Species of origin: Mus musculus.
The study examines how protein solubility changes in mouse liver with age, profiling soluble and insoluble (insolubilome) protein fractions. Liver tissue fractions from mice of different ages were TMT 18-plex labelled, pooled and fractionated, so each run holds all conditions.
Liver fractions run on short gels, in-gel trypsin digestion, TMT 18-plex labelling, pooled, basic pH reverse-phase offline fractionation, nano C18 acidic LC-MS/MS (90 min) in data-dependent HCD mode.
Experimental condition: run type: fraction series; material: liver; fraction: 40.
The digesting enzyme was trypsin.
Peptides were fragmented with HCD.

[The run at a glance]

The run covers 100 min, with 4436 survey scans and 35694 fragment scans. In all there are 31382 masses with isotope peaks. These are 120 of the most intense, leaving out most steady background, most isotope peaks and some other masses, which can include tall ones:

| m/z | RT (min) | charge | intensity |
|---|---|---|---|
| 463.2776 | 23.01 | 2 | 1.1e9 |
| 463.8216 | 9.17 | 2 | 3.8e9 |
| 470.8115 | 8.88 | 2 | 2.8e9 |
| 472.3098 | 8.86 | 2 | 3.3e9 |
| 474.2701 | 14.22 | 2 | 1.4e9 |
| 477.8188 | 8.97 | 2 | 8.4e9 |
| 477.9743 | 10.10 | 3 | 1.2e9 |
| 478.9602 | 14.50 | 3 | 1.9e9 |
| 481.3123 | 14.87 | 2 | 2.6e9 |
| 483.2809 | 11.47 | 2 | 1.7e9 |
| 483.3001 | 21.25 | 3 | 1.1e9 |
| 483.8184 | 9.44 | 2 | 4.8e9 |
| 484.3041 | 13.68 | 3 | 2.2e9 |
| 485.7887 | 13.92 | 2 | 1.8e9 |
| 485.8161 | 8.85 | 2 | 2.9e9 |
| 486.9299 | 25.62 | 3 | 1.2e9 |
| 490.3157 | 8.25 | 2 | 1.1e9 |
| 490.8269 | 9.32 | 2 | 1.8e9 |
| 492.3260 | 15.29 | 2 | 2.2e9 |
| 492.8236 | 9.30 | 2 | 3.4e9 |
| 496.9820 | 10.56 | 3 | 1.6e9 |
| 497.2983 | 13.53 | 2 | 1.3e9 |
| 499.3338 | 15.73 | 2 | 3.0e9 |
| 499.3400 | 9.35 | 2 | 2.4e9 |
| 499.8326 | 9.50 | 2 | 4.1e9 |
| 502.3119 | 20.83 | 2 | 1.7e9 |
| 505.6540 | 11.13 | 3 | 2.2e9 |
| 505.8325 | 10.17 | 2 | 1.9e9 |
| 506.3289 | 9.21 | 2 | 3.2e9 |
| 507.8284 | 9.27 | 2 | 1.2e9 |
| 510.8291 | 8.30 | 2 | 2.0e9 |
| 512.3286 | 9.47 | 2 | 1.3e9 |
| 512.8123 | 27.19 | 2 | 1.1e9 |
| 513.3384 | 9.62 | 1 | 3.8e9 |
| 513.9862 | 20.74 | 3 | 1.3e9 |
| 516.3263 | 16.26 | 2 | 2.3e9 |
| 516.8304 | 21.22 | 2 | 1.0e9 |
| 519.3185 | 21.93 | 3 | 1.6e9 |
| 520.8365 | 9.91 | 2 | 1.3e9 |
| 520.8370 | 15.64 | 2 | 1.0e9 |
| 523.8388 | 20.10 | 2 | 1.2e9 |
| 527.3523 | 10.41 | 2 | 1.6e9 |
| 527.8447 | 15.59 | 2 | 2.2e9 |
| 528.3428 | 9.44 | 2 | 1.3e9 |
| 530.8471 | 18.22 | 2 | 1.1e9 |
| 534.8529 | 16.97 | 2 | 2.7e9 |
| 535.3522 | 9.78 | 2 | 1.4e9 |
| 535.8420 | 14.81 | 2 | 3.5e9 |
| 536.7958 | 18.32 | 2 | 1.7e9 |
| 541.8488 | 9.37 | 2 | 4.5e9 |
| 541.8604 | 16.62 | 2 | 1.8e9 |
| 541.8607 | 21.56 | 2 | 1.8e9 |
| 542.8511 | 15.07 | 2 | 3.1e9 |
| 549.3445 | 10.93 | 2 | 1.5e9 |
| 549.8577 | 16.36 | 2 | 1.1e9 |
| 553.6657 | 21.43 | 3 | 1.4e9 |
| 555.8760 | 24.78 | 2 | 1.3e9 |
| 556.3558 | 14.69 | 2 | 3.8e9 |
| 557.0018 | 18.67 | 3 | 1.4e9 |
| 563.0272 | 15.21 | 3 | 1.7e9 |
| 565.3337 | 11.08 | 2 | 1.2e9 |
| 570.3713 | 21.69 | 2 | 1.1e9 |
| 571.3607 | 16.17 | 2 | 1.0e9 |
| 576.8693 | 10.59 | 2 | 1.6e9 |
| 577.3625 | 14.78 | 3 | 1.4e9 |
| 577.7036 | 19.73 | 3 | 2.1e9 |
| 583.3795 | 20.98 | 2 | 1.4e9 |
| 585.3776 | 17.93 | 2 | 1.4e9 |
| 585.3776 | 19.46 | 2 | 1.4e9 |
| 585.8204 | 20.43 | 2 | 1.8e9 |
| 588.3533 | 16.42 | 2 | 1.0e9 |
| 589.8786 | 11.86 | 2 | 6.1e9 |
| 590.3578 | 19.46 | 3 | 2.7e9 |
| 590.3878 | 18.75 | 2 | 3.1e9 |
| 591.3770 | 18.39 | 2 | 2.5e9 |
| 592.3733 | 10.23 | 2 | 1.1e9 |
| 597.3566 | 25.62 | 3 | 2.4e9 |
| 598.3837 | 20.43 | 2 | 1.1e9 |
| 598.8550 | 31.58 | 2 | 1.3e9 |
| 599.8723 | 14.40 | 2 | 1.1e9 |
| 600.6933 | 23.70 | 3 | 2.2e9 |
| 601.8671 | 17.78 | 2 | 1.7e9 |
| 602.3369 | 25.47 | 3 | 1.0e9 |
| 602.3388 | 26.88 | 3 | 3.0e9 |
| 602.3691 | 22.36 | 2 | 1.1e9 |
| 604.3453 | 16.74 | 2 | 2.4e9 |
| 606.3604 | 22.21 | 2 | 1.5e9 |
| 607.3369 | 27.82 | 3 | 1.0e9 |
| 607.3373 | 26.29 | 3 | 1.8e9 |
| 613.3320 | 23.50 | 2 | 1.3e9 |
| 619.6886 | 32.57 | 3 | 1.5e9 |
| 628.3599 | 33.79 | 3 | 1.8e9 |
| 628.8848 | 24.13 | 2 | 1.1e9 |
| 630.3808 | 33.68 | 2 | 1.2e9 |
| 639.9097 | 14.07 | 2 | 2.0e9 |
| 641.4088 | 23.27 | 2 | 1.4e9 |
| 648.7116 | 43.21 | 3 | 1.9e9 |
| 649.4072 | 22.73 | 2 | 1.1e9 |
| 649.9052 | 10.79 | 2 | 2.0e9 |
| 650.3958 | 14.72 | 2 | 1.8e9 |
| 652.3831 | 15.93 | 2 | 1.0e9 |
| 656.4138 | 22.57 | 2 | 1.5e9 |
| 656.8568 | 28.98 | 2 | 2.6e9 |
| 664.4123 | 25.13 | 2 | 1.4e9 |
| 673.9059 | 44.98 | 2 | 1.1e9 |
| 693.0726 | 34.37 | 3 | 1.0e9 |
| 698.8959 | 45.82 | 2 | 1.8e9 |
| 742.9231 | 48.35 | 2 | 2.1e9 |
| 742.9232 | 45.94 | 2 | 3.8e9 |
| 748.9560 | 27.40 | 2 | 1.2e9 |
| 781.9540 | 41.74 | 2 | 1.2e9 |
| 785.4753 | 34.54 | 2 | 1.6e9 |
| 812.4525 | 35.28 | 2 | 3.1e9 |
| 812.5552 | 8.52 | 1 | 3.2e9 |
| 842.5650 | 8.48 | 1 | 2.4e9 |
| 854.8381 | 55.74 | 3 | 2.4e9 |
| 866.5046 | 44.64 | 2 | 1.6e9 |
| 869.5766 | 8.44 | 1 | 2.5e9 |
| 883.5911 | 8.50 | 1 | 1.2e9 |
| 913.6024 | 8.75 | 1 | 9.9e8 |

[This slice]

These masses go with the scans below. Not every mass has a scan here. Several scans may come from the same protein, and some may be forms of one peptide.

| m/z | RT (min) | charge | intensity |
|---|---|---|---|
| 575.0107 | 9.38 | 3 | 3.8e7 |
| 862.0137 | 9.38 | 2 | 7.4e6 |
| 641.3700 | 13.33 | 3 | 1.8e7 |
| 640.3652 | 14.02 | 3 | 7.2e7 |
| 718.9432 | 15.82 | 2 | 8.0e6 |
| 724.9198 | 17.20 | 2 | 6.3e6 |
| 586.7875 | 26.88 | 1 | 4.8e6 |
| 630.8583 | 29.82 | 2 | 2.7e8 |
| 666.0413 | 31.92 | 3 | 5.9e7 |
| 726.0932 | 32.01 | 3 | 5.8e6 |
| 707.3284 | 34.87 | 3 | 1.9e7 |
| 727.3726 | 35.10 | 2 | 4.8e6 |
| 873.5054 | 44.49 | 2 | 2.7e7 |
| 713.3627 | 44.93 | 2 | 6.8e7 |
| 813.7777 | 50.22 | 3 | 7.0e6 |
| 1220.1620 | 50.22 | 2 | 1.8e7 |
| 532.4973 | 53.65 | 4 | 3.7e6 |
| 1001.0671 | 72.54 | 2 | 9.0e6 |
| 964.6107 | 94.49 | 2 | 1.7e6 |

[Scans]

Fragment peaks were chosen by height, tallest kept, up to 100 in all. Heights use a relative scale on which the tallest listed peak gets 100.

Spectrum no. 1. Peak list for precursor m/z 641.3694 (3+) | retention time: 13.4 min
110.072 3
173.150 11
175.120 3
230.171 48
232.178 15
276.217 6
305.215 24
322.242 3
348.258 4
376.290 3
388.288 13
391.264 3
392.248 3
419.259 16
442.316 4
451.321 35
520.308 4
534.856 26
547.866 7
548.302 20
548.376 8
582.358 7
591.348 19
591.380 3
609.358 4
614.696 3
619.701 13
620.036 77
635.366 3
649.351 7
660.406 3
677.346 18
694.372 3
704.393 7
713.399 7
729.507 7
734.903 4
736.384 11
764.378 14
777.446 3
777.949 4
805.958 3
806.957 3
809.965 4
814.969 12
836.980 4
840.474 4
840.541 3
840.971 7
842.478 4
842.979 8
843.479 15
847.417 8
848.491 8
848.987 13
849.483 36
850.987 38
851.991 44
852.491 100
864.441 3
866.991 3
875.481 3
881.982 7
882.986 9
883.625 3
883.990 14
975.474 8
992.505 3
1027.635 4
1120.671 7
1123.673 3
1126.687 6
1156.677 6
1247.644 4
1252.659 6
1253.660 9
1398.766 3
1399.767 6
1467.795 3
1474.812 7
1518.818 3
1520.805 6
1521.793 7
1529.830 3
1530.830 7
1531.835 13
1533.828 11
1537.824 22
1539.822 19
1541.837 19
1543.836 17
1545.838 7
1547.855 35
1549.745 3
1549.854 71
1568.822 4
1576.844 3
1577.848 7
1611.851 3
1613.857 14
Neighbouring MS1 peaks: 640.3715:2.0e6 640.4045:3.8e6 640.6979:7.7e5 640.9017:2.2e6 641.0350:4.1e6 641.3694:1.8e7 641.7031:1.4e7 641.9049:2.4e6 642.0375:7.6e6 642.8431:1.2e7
Proposed peptide: (+304.21)-NEESM(+15.99)QK(+304.21)K(+304.21)
Conf.: good
From: Cytochrome P450 7B1 (Cyp7b1, Q60991)
Fragment matches: 620.036 = p-CH4SO^3, 451.321 = y1, 305.215 = intact tag, 548.302 = b2, 677.346 = b3, 419.259 = b1, 764.378 = b4, 736.384 = a4, 975.474 = b6-CH4SO, 847.417 = b5-CH4SO, 649.351 = a3, 520.308 = a2, 442.316 = y2^2, 391.264 = a1, 883.625 = y2, 635.366 = p-H2O^3

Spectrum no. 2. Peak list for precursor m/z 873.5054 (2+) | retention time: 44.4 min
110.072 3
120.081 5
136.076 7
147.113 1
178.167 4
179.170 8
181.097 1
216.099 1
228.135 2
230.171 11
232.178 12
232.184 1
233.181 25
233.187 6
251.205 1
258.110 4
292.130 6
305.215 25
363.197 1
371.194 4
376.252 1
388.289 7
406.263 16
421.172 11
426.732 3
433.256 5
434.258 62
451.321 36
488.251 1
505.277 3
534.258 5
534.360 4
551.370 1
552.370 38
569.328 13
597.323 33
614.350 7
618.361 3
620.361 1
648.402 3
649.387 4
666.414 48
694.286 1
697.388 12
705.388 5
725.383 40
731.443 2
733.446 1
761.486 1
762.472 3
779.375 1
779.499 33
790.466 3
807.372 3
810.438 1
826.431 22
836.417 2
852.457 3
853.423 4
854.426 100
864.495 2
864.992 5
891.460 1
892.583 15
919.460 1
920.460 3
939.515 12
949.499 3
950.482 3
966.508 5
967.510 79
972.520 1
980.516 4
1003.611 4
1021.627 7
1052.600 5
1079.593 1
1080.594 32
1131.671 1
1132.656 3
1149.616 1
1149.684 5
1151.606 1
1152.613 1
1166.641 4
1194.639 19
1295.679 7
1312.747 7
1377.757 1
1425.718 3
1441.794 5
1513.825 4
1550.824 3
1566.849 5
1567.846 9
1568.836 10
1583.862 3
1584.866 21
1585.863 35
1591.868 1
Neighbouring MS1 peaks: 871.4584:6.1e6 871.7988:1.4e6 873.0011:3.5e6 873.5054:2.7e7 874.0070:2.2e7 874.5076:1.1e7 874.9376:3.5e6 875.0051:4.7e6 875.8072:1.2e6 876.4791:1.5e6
Proposed peptide: (+304.21)-EYQELLNTK(+304.21)
Conf.: firm
From: Keratin, type II cytoskeletal 7 (Krt7, Q9DCV7) (or a close relative)
Fragment matches: 854.426 = b4, 967.510 = b5, 434.258 = b1, 666.414 = y3, 725.383 = b3, 552.370 = y2, 451.321 = y1, 597.323 = b2, 779.499 = y4, 1080.594 = b6, 305.215 = intact tag, 826.431 = a4, 1194.639 = b7, 406.263 = a1, 892.583 = y5, 569.328 = a2, 939.515 = a5, 697.388 = a3, 421.172 = int(YQE), 1021.627 = y6, 1312.747 = y8, 1295.679 = b8, 136.076 = imm(Y), 292.130 = int(YQ), 1052.600 = a6, 864.992 = p-NH3^2, 1149.684 = y7, 534.258 = int(YQEL), 371.194 = int(QEL), 1003.611 = y6-H2O, 258.110 = int(QE), 534.360 = y2-H2O, 649.387 = y3-NH3, 1166.641 = a7, 949.499 = b5-H2O, 1132.656 = y7-NH3, 648.402 = y3-H2O, 762.472 = y4-NH3, 950.482 = b5-NH3, 864.495 = p-H2O^2, 836.417 = b4-H2O, 228.135 = int(LN), 761.486 = y4-H2O, 216.099 = int(NT), 1131.671 = y7-H2O

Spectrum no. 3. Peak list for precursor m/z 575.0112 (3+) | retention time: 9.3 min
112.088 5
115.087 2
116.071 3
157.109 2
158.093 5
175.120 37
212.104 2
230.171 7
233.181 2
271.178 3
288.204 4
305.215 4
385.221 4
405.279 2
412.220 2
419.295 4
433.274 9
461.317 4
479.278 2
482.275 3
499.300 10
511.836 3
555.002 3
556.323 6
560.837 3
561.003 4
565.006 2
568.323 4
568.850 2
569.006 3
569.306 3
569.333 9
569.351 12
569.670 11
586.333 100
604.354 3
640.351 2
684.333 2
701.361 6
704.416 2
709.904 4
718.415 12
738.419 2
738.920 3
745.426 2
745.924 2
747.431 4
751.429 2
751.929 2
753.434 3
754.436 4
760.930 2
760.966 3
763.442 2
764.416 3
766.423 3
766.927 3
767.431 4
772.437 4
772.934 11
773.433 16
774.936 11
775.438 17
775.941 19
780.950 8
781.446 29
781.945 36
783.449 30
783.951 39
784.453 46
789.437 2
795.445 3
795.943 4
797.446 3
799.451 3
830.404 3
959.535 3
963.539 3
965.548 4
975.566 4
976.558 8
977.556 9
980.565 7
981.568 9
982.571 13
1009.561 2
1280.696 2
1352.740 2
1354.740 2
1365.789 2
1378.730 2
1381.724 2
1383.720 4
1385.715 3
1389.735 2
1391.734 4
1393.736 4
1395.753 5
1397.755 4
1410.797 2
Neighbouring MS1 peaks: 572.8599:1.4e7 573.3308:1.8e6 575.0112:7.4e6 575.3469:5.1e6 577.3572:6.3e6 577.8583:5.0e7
Proposed peptide: (+304.21)-RK(+304.21)EDSPNLR
Conf.: firm
From: Glutathione S-transferase omega-1 (Gsto1, O09131)
Fragment matches: 586.333 = y5, 175.120 = y1, 718.415 = b7^2, 569.351 = b4^2, 569.670 = p-NH3^3 M+1, 499.300 = y4, 569.333 = p-NH3^3, 701.361 = y6, 112.088 = imm(R-NH3), 158.093 = y1-NH3, 709.904 = b7-NH3^2, 568.323 = y5-H2O, 461.317 = b1, 288.204 = y2, 305.215 = intact tag, 385.221 = y3-NH3, 560.837 = b4-NH3^2, 569.306 = y5-NH3, 511.836 = b3^2, 604.354 = b5-NH3^2, 482.275 = y4-NH3, 569.006 = p-H2O^3, 764.416 = int(K(+304.21)EDS), 830.404 = y7, 271.178 = y2-NH3, 412.220 = int(SPNL), 157.109 = y1-H2O, 684.333 = y6-NH3

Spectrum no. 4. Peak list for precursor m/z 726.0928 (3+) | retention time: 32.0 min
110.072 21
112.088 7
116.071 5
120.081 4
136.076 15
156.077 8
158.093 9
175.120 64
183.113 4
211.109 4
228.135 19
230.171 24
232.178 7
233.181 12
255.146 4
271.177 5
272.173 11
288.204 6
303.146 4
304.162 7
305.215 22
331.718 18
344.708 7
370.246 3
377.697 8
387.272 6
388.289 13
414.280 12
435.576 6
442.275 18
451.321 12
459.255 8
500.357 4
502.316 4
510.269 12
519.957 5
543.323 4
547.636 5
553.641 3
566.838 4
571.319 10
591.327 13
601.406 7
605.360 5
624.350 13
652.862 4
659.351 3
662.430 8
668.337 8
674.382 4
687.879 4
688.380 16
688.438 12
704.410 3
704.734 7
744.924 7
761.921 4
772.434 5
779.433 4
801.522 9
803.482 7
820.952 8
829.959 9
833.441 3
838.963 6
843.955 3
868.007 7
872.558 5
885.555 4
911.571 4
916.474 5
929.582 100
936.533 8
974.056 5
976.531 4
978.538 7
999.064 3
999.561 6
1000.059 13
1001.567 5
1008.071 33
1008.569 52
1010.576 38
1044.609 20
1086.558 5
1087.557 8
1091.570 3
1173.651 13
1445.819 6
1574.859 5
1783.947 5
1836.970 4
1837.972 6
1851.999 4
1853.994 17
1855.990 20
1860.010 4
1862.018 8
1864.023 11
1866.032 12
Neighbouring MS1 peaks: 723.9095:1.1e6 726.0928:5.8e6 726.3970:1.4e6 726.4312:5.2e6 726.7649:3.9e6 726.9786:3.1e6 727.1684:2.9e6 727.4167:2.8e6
Proposed peptide: (+304.21)-HEK(+304.21)EDGAISTIVLR
Conf.: firm
From: T-complex protein 1 subunit theta (Cct8, P42932)
Fragment matches: 929.582 = y9, 175.120 = y1, 305.215 = intact tag, 110.072 = imm(H), 1044.609 = y10, 442.275 = b1, 688.380 = b7^2, 1173.651 = y11, 624.350 = b5^2, 414.280 = a1, 688.438 = y6, 571.319 = b2, 158.093 = y1-NH3, 829.959 = b10-H2O^2, 801.522 = y7, 936.533 = b12-NH3^2, 803.482 = y12^2, 744.924 = b8^2, 868.007 = y13^2, 601.406 = y5, 112.088 = imm(R-NH3), 838.963 = b10^2, 387.272 = y3, 288.204 = y2, 271.177 = y2-NH3, 872.558 = y8, 779.433 = b9-H2O^2, 911.571 = y9-H2O, 543.323 = a2, 500.357 = y4, 652.862 = b6^2, 566.838 = b4^2, 502.316 = b3^2, 370.246 = y3-NH3

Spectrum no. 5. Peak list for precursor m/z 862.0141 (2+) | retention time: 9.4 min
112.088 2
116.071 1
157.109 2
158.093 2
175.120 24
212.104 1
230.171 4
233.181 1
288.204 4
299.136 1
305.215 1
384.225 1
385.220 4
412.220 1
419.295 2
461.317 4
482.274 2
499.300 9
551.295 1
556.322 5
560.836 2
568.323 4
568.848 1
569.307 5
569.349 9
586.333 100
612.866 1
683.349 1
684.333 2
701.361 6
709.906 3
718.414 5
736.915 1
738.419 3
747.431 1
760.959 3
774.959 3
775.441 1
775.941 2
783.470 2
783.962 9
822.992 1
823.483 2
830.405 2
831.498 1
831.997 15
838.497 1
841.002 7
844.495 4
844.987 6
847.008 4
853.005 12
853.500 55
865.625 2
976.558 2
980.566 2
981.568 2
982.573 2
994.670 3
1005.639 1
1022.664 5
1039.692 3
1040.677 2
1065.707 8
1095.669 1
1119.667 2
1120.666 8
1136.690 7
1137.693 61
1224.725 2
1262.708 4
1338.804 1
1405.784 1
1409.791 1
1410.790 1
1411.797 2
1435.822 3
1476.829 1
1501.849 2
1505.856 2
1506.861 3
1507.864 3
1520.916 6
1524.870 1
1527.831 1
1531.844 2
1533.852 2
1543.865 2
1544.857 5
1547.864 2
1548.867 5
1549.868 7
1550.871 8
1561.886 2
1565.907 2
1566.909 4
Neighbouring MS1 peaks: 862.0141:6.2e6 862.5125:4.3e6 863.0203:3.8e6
The same neutral mass as scan 3, in a different charge state and at about the same time. Shared peaks include that scan's b4^2, b7^2, y1, y2, y4, y5, y6 and y7.
Proposed peptide: (+304.21)-RK(+304.21)EDSPNLR
Conf.: firm
From: Glutathione S-transferase omega-1 (Gsto1, O09131)
Fragment matches: 586.333 = y5, 1137.693 = b4, 853.500 = p-NH3^2, 175.120 = y1, 853.005 = p-H2O^2, 569.349 = b4^2, 499.300 = y4, 1120.666 = b4-NH3, 701.361 = y6, 718.414 = b7^2, 1022.664 = b3, 569.307 = y5-NH3, 385.220 = y3-NH3, 461.317 = b1, 568.323 = y5-H2O, 1262.708 = y8, 288.204 = y2, 774.959 = b8^2, 994.670 = a3, 709.906 = b7-NH3^2, 1435.822 = b7, 112.088 = imm(R-NH3), 158.093 = y1-NH3, 482.274 = y4-NH3, 684.333 = y6-NH3, 865.625 = a2, 157.109 = y1-H2O, 1224.725 = b5, 560.836 = b4-NH3^2, 830.405 = y7, 212.104 = int(PN), 412.220 = int(SPNL), 299.136 = int(SPN), 305.215 = intact tag, 612.866 = b5^2, 683.349 = y6-H2O, 1005.639 = b3-NH3

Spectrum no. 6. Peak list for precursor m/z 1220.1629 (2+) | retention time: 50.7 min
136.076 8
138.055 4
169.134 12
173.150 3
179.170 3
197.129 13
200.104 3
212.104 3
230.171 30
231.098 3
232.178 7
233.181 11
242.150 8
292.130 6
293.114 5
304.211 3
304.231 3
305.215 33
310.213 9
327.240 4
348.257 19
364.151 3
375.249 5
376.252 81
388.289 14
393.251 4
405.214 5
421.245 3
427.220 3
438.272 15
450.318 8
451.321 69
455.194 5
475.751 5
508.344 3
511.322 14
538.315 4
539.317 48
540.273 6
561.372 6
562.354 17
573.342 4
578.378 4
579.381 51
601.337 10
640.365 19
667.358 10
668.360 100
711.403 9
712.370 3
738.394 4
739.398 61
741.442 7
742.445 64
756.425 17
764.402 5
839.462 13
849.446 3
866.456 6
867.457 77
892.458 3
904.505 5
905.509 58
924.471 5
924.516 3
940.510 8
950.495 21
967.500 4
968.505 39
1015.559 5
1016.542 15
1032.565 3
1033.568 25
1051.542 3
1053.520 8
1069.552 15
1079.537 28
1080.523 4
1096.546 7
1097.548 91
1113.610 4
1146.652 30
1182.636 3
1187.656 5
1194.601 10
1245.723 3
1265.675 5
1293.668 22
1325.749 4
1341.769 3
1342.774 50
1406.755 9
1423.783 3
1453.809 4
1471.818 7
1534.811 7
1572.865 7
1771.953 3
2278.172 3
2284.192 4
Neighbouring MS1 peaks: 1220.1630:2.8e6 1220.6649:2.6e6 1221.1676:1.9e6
Proposed peptide: (+304.21)-AYEAQTEPVLQYYQK(+304.21)
Conf.: firm
From: GTP:AMP phosphotransferase AK3, mitochondrial (Ak3, Q9WTP7)
Fragment matches: 668.360 = b3, 1097.548 = b7, 376.252 = b1, 867.457 = b5, 451.321 = y1, 742.445 = y3, 739.398 = b4, 905.509 = y4, 579.381 = y2, 1342.774 = y8, 539.317 = b2, 968.505 = b6, 305.215 = intact tag, 1146.652 = y6, 1079.537 = b7-H2O, 1033.568 = y5, 1293.668 = b9, 950.495 = b6-H2O, 348.257 = a1, 640.365 = a3, 562.354 = y2-NH3, 1069.552 = a7, 438.272 = int(PVLQ), 1016.542 = y5-NH3, 511.322 = a2, 839.462 = a5, 197.129 = int(PV), 169.134 = int(PV-CO), 1194.601 = b8, 601.337 = int(PVLQY), 310.213 = int(PVL), 1406.755 = b10, 711.403 = a4, 242.150 = int(LQ), 136.076 = imm(Y), 940.510 = a6, 1471.818 = y9, 1534.811 = b11, 1572.865 = y10, 292.130 = int(QY), 561.372 = y2-H2O, 293.114 = int(YE), 455.194 = int(QYY), 1265.675 = a9, 405.214 = int(LQY), 764.402 = int(PVLQYY), 1325.749 = y8-NH3, 1080.523 = b7-NH3, 1453.809 = y9-H2O, 1245.723 = y7, 849.446 = b5-H2O, 364.151 = int(YEA), 231.098 = int(TE), 1771.953 = y12, 427.220 = int(TEPV), 200.104 = int(AQ)

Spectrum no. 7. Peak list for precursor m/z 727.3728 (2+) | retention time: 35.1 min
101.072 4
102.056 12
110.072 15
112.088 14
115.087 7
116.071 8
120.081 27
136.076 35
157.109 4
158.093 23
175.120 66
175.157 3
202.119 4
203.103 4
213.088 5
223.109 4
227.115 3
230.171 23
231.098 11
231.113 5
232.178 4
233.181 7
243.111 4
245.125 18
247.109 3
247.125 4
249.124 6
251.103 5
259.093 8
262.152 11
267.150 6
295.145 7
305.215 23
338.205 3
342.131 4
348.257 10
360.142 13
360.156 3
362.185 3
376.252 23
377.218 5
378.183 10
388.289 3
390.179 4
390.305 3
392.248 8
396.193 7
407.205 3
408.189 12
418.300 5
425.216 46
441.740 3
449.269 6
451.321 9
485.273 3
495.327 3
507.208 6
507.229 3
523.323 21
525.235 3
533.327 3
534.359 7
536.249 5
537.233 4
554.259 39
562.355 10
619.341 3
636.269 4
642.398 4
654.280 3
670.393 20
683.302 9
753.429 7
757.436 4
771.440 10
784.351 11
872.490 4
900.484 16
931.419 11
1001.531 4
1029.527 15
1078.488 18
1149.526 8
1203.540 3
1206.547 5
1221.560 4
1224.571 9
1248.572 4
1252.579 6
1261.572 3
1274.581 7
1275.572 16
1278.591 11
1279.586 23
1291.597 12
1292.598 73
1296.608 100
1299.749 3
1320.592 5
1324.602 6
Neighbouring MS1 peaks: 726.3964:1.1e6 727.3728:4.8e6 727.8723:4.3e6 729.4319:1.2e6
Proposed peptide: (+304.21)-AFFTEEYSR
Conf.: firm
From: Dedicator of cytokinesis protein 2 (Dock2, Q8C3J5)
Fragment matches: 175.120 = y1, 425.216 = y3, 554.259 = y4, 136.076 = imm(Y), 120.081 = imm(F), 376.252 = b1, 158.093 = y1-NH3, 305.215 = intact tag, 523.323 = b2, 670.393 = b3, 245.125 = y2-NH3, 1078.488 = y8, 900.484 = b5, 1029.527 = b6, 112.088 = imm(R-NH3), 360.142 = int(TEE), 102.056 = imm(E), 408.189 = y3-NH3, 231.098 = int(TE), 784.351 = y6, 931.419 = y7, 262.152 = y2, 348.257 = a1, 378.183 = int(FFT-H2O), 771.440 = b4, 683.302 = y5, 259.093 = int(EE), 753.429 = b4-H2O, 295.145 = int(FF), 396.193 = int(FFT), 267.150 = int(FF-CO), 249.124 = int(FT), 507.208 = int(FTEE), 213.088 = int(TE-H2O), 231.113 = int(FT-H2O), 251.103 = int(YS), 536.249 = y4-H2O, 223.109 = int(YS-CO), 642.398 = a3, 1001.531 = a6, 157.109 = y1-H2O, 203.103 = int(TE-CO), 872.490 = a5, 537.233 = y4-NH3, 342.131 = int(TEE-H2O), 495.327 = a2, 407.205 = y3-H2O, 525.235 = int(FFTE)

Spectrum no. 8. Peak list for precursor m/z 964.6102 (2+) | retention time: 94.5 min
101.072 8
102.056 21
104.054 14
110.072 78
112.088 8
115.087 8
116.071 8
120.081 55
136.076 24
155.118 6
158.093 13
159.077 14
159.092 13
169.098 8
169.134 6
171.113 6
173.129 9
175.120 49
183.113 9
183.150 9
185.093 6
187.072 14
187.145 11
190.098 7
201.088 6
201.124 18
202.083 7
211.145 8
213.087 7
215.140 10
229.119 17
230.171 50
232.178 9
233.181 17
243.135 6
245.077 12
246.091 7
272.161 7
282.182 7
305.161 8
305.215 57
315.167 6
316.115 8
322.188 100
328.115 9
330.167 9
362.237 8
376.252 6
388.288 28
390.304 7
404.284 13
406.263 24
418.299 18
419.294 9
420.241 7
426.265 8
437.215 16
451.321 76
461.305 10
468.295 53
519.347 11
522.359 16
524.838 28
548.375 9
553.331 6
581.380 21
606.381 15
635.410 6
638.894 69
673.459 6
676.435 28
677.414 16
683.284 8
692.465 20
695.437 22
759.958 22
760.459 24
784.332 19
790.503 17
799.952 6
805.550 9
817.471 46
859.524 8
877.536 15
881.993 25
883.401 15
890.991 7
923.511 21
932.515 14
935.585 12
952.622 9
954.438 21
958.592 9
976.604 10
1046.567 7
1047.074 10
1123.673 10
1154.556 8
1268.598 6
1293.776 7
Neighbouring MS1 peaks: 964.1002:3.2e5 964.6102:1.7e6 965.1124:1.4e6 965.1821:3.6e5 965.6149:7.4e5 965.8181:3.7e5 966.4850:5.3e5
Proposed peptide: (+304.21)-TISALSVFLGLAK(+304.21)
Conf.: firm
From: Long-chain fatty acid transport protein 5 (Slc27a5, Q4LDG0)
Fragment matches: 451.321 = y1, 305.215 = intact tag, 120.081 = imm(F), 468.295 = y6-NH3^2, 406.263 = b1, 692.465 = y4, 790.503 = b5, 677.414 = b4, 522.359 = y2, 877.536 = b6, 606.381 = b3, 935.585 = y6-NH3, 519.347 = b2, 1123.673 = b8, 976.604 = b7, 958.592 = b7-H2O, 805.550 = y5, 952.622 = y6, 859.524 = b6-H2O, 272.161 = int(ISA), 1293.776 = b10

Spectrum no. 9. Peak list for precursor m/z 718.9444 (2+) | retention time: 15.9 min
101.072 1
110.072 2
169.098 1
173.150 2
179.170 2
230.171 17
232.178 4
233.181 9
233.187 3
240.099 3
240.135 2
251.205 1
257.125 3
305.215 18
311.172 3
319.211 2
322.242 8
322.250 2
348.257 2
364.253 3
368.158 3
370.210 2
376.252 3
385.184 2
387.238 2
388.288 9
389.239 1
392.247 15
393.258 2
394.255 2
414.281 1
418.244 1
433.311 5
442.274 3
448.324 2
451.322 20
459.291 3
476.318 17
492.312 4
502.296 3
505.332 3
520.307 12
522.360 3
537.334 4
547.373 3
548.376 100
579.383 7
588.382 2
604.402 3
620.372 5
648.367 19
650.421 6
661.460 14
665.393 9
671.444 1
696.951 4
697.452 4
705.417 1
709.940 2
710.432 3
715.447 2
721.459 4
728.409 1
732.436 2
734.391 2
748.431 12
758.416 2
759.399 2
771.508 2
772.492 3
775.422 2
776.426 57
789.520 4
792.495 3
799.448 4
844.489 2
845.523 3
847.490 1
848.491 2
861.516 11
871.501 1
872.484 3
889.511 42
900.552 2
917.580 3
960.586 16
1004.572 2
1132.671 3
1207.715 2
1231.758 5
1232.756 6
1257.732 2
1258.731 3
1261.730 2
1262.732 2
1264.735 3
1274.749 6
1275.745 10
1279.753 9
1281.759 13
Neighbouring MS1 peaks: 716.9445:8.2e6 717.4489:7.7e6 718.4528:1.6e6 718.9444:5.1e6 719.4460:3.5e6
Proposed peptide: (+304.21)-SQQQLPK(+304.21)
Conf.: firm
From: CREB-regulated transcription coactivator 2 (Crtc2, Q3U182)
Fragment matches: 548.376 = y2, 776.426 = b4, 889.511 = b5, 451.322 = y1, 648.367 = b3, 305.215 = intact tag, 392.247 = b1, 661.460 = y3, 520.307 = b2, 748.431 = a4, 861.516 = a5, 620.372 = a3, 433.311 = y1-H2O, 789.520 = y4, 492.312 = a2, 772.492 = y4-NH3, 710.432 = p-NH3^2, 257.125 = int(QQ), 502.296 = b2-H2O, 872.484 = b5-NH3, 364.253 = a1, 459.291 = y5^2, 917.580 = y5, 759.399 = b4-NH3, 900.552 = y5-NH3, 709.940 = p-H2O^2, 758.416 = b4-H2O, 771.508 = y4-H2O, 370.210 = int(QQL), 385.184 = int(QQQ), 101.072 = imm(Q), 871.501 = b5-H2O

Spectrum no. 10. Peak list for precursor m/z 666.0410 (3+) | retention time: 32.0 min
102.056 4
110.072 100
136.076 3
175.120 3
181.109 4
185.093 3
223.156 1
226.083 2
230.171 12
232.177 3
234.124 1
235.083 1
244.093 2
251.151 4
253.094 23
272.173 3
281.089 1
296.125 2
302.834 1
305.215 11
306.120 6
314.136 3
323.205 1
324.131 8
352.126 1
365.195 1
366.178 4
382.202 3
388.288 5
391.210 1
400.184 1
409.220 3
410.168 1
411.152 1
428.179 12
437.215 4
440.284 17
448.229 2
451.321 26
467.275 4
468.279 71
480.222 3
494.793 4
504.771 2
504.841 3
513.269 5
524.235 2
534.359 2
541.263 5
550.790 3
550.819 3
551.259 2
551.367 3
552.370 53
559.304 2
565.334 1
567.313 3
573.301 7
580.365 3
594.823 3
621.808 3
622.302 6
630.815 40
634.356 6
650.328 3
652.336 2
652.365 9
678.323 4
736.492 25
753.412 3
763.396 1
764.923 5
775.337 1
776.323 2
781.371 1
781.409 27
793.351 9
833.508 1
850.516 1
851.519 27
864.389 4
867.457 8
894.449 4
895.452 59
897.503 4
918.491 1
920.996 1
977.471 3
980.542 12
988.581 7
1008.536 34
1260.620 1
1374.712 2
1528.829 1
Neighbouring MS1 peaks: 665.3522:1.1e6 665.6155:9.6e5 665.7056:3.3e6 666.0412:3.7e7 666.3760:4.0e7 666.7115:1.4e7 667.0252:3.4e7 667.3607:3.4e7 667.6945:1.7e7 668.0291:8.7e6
Proposed peptide: (+304.21)-YPSENLHDAITK(+304.21)
Conf.: firm
From: von Willebrand factor A domain-containing protein 8 (Vwa8, Q8CC88)
Fragment matches: 110.072 = imm(H), 468.279 = b1, 895.452 = b5, 552.370 = y2, 630.815 = b8^2, 1008.536 = b6, 851.519 = y5, 781.409 = b4, 451.321 = y1, 736.492 = y4, 253.094 = int(HD), 440.284 = a1, 428.179 = int(PSEN), 980.542 = a6, 305.215 = intact tag, 652.365 = b3, 324.131 = int(HDA), 867.457 = a5, 573.301 = b7^2, 988.581 = y6, 622.302 = b8-NH3^2, 634.356 = b3-H2O, 764.923 = y11^2, 541.263 = int(PSENL), 494.793 = y6^2, 437.215 = int(LHDA), 366.178 = int(LHD), 678.323 = int(PSENLH), 251.151 = int(LH), 102.056 = imm(E), 480.222 = int(NLHD), 314.136 = int(PSE), 621.808 = b8-H2O^2, 753.412 = a4, 136.076 = imm(Y), 185.093 = int(PS), 244.093 = int(EN), 296.125 = int(PSE-H2O), 534.359 = y2-H2O, 226.083 = int(EN-H2O), 565.334 = b2, 1260.620 = b8, 223.156 = int(LH-CO), 763.396 = b4-H2O, 365.195 = int(NLH), 1528.829 = y11, 833.508 = y5-H2O

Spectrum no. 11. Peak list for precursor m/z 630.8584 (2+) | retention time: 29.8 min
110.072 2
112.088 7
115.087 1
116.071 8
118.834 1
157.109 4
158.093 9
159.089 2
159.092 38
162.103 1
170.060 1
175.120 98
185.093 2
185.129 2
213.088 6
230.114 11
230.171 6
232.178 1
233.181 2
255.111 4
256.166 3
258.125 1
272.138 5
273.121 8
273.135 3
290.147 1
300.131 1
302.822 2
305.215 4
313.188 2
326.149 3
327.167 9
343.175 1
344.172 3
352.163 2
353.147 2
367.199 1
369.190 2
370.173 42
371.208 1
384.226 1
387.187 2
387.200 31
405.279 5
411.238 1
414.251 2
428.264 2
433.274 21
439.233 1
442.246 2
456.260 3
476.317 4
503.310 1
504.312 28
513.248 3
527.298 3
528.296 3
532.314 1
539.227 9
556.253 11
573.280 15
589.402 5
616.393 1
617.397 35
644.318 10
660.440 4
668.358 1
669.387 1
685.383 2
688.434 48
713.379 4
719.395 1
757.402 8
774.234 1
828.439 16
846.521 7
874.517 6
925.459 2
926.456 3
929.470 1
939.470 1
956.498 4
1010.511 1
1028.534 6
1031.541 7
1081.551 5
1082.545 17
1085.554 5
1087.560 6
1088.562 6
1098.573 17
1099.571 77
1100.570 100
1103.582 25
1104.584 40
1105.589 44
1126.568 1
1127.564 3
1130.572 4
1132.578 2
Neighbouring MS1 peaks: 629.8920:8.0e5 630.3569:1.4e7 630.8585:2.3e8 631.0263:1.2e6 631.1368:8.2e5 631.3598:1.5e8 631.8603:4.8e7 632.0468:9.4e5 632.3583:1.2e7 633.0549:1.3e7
Proposed peptide: (+304.21)-QALAWPDR
Conf.: firm
From: Long-chain fatty acid transport protein 5 (Slc27a5, Q4LDG0)
Fragment matches: 175.120 = y1, 688.434 = b4, 370.173 = y3-NH3, 159.092 = imm(W), 617.397 = b3, 387.200 = y3, 504.312 = b2, 433.274 = b1, 828.439 = y7, 573.280 = y4, 556.253 = y4-NH3, 644.318 = y5, 158.093 = y1-NH3, 757.402 = y6, 273.121 = y2-NH3, 846.521 = a5, 112.088 = imm(R-NH3), 213.088 = int(PD), 874.517 = b5, 589.402 = a3, 405.279 = a1, 272.138 = y2-H2O, 157.109 = y1-H2O, 660.440 = a4, 476.317 = a2, 305.215 = intact tag, 256.166 = int(ALA), 442.246 = int(ALAW), 185.129 = int(AL), 185.093 = int(PD-CO), 369.190 = y3-H2O, 258.125 = int(AW), 290.147 = y2, 371.208 = int(LAW)

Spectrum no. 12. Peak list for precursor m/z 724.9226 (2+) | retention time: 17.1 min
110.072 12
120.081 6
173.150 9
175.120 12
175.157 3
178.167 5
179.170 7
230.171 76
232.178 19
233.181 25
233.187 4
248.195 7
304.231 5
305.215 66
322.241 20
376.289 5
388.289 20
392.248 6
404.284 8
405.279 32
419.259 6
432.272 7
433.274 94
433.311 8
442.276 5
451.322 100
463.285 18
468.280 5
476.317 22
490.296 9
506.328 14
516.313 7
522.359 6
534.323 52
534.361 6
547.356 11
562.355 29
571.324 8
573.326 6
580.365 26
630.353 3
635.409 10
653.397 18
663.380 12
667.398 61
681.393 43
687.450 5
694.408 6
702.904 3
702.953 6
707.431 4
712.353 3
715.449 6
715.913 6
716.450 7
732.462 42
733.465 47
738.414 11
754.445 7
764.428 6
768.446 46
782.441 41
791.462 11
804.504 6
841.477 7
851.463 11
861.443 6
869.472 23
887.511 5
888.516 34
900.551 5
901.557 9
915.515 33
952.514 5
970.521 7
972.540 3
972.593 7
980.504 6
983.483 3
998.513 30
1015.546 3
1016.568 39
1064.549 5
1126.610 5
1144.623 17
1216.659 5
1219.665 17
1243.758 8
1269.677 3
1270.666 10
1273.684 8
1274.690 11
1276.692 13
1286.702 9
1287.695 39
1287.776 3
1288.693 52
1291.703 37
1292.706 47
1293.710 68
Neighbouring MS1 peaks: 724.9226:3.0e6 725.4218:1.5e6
Proposed peptide: (+304.21)-QTFTSEK(+304.21)
Conf.: firm
From: Stalled ribosome sensor GCN1 (Gcn1, E9PVA8)
Fragment matches: 451.322 = y1, 433.274 = b1, 305.215 = intact tag, 667.398 = y3, 534.323 = b2, 768.446 = y4, 681.393 = b3, 782.441 = b4, 1016.568 = y6, 915.515 = y5, 405.279 = a1, 998.513 = b6, 562.355 = y2-H2O, 580.365 = y2, 869.472 = b5, 653.397 = a3, 506.328 = a2, 663.380 = b3-H2O, 851.463 = b5-H2O, 433.311 = y1-H2O, 970.521 = a6, 754.445 = a4, 516.313 = b2-H2O, 841.477 = a5, 980.504 = b6-H2O, 764.428 = b4-H2O, 715.913 = p-H2O^2, 120.081 = imm(F)

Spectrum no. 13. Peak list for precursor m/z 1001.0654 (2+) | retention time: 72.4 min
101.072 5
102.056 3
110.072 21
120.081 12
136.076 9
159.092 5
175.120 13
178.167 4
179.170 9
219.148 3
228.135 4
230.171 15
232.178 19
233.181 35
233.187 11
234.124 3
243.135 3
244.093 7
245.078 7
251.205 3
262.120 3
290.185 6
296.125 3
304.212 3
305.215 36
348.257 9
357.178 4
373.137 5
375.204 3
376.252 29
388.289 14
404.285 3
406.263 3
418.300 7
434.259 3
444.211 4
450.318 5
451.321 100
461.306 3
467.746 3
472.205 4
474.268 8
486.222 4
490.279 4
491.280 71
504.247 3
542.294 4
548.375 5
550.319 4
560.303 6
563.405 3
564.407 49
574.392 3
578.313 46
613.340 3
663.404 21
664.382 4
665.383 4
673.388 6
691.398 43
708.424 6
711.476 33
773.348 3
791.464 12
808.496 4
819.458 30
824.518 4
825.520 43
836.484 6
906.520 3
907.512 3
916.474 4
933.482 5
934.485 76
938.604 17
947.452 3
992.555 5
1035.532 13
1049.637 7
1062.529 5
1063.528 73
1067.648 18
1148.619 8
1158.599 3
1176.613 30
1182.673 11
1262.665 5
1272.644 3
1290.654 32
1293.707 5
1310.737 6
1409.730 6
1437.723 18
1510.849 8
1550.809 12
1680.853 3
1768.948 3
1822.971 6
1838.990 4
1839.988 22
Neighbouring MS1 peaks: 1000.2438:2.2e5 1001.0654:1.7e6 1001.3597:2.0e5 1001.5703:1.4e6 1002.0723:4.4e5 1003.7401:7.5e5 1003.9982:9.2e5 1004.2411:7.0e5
Proposed peptide: (+304.21)-ADSLQDEINFLK(+304.21)
Conf.: firm
From: Keratin, type II cytoskeletal 7 (Krt7, Q9DCV7) (or a close relative)
Fragment matches: 451.321 = y1, 934.485 = b6, 1063.528 = b7, 491.280 = b2, 564.407 = y2, 578.313 = b3, 691.398 = b4, 825.520 = y4, 305.215 = intact tag, 711.476 = y3, 1290.654 = b9, 819.458 = b5, 1176.613 = b8, 376.252 = b1, 663.404 = a4, 1067.648 = y6, 1437.723 = b10, 938.604 = y5, 1035.532 = a7, 791.464 = a5, 1550.809 = b11, 120.081 = imm(F), 1182.673 = y7, 348.257 = a1, 1510.849 = y10, 1148.619 = a8, 245.078 = int(DE), 1049.637 = y6-H2O, 244.093 = int(QD), 1409.730 = a10, 673.388 = b4-H2O, 1310.737 = y8, 560.303 = b3-H2O, 992.555 = p-NH3^2, 1293.707 = y8-NH3, 101.072 = imm(Q), 1262.665 = a9, 373.137 = int(QDE), 550.319 = a3, 228.135 = int(IN), 357.178 = int(LQD), 808.496 = y4-NH3, 486.222 = int(LQDE), 916.474 = b6-H2O, 444.211 = int(DSLQ), 472.205 = int(DEIN), 262.120 = int(NF), 504.247 = int(EINF), 102.056 = imm(E), 234.124 = int(NF-CO), 1272.644 = b9-H2O, 1158.599 = b8-H2O, 375.204 = int(INF), 243.135 = int(EI)

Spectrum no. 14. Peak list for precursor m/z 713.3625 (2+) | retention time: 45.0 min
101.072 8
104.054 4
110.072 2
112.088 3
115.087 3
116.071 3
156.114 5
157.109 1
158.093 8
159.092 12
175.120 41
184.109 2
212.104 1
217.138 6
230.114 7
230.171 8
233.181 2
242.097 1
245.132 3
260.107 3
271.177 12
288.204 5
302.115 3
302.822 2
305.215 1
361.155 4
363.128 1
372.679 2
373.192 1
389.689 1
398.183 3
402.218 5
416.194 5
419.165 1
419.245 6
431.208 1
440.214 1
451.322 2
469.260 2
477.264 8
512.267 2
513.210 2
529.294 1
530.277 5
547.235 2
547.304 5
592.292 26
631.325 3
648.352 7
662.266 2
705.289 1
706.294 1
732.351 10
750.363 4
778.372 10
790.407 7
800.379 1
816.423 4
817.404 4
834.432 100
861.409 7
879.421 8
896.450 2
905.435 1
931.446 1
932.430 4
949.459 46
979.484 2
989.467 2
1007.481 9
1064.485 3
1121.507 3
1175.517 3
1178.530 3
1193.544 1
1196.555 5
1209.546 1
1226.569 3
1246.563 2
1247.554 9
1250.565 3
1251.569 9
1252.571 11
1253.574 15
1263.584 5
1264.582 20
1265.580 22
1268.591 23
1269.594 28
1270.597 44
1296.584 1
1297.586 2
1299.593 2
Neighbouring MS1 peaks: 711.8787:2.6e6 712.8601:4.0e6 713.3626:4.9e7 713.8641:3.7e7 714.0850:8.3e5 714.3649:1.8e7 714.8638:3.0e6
Proposed peptide: (+304.21)-GDDWTQMLR
Conf.: firm
From: Threonine synthase-like 2 (Thnsl2, Q80W22)
Fragment matches: 834.432 = y6, 949.459 = y7, 175.120 = y1, 592.292 = b3, 159.092 = imm(W), 271.177 = y2-NH3, 778.372 = b4, 1007.481 = b6, 158.093 = y1-NH3, 879.421 = b5, 477.264 = b2, 101.072 = imm(Q), 861.409 = b5-H2O, 230.114 = int(TQ), 648.352 = y5, 419.245 = y3, 217.138 = int(ML-CO), 547.304 = y4, 416.194 = int(WTQ), 530.277 = y4-NH3, 288.204 = y2, 402.218 = y3-NH3, 817.404 = y6-NH3, 104.054 = imm(M), 816.423 = y6-H2O, 932.430 = y7-NH3, 361.155 = int(TQM), 398.183 = int(WTQ-H2O), 1064.485 = y8, 260.107 = int(QM), 112.088 = imm(R-NH3), 631.325 = y5-NH3, 302.115 = int(DW), 245.132 = int(ML), 989.467 = b6-H2O, 979.484 = a6, 547.235 = int(WTQM), 212.104 = int(TQ-H2O), 529.294 = y4-H2O, 931.446 = y7-H2O, 305.215 = intact tag, 373.192 = int(QML), 157.109 = y1-H2O

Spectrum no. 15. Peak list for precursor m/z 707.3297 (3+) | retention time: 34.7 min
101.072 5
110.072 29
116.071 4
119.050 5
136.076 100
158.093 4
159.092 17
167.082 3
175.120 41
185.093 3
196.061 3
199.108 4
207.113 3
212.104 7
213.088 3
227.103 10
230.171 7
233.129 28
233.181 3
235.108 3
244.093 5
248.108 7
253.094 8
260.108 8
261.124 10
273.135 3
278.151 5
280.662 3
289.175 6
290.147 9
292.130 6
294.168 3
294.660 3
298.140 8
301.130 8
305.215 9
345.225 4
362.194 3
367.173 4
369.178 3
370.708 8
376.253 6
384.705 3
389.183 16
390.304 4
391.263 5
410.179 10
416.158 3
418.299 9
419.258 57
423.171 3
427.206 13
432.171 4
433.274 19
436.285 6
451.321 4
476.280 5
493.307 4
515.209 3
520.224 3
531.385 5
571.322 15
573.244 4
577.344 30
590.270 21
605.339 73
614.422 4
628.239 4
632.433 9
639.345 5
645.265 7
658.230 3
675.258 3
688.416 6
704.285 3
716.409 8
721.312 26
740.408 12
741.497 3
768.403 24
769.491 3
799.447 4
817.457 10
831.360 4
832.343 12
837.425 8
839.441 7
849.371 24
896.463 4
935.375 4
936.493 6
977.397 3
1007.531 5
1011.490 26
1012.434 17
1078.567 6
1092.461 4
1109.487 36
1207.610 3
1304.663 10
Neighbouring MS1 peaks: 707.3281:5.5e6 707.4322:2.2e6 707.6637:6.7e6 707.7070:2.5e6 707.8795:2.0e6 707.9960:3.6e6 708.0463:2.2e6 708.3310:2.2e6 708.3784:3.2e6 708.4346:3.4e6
Proposed peptide: (+304.21)-NWYAGDPYQMYHDR
Conf.: firm
From: Large ribosomal subunit protein bL35m (Mrpl35, Q9CQL6)
Fragment matches: 136.076 = imm(Y), 605.339 = b2, 419.258 = b1, 175.120 = y1, 1109.487 = y8, 577.344 = a2, 110.072 = imm(H), 233.129 = int(PY-CO), 721.312 = y5, 1011.490 = b6, 849.371 = y6, 768.403 = b3, 590.270 = y4, 1012.434 = y7, 159.092 = imm(W), 389.183 = int(PYQ), 427.206 = y3, 832.343 = y6-NH3, 740.408 = a3, 261.124 = int(PY), 410.179 = y3-NH3, 305.215 = intact tag, 290.147 = y2, 301.130 = int(YH), 260.108 = int(QM), 253.094 = int(HD), 839.441 = b4, 292.130 = int(YQ), 101.072 = imm(Q), 391.263 = a1, 244.093 = int(AGD), 573.244 = y4-NH3, 831.360 = y6-H2O, 1092.461 = y8-NH3, 896.463 = b5, 158.093 = y1-NH3, 432.171 = int(MYH), 416.158 = int(YHD), 207.113 = int(YA-CO), 185.093 = int(DP-CO), 520.224 = int(PYQM), 273.135 = int(YH-CO), 423.171 = int(YQM), 704.285 = y5-NH3, 235.108 = int(YA), 213.088 = int(DP)

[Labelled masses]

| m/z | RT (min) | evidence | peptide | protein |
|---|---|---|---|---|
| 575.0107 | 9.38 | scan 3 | (+304.21)-RK(+304.21)EDSPNLR | Gsto1 |
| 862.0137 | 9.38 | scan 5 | (+304.21)-RK(+304.21)EDSPNLR | Gsto1 |
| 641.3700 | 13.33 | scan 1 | (+304.21)-NEESM(+15.99)QK(+304.21)K(+304.21) | Cyp7b1 |
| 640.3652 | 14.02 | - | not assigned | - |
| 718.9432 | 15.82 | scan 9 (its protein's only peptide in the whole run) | (+304.21)-SQQQLPK(+304.21) | Crtc2 (rests on one peptide) |
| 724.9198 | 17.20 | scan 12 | (+304.21)-QTFTSEK(+304.21) | Gcn1 |
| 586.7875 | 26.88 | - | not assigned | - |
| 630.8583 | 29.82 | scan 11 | (+304.21)-QALAWPDR | Slc27a5 |
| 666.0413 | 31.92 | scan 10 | (+304.21)-YPSENLHDAITK(+304.21) | Vwa8 |
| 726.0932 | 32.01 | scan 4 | (+304.21)-HEK(+304.21)EDGAISTIVLR | Cct8 |
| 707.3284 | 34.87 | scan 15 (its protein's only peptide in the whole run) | (+304.21)-NWYAGDPYQMYHDR | Mrpl35 (rests on one peptide) |
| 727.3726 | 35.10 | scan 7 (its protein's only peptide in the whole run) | (+304.21)-AFFTEEYSR | Dock2 (rests on one peptide) |
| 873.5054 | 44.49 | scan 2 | (+304.21)-EYQELLNTK(+304.21) | Krt7 (or a close relative) |
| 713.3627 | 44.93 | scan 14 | (+304.21)-GDDWTQMLR | Thnsl2 |
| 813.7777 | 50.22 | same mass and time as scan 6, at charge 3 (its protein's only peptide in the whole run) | (+304.21)-AYEAQTEPVLQYYQK(+304.21) | Ak3 (rests on one peptide) |
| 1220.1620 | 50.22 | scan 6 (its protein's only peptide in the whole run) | (+304.21)-AYEAQTEPVLQYYQK(+304.21) | Ak3 (rests on one peptide) |
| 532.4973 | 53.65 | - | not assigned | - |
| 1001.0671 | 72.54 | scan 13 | (+304.21)-ADSLQDEINFLK(+304.21) | Krt7 (or a close relative) |
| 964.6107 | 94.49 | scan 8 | (+304.21)-TISALSVFLGLAK(+304.21) | Slc27a5 |

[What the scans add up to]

- Scans 2 and 13: 2 peptides of Keratin, type II cytoskeletal 7 (Krt7, Q9DCV7). These scans cover residues 209-220 and 368-376 of its 457 residues.
- Scans 8 and 11: 2 peptides of Long-chain fatty acid transport protein 5 (Slc27a5, Q4LDG0). These scans cover residues 122-129 and 183-195 of its 689 residues.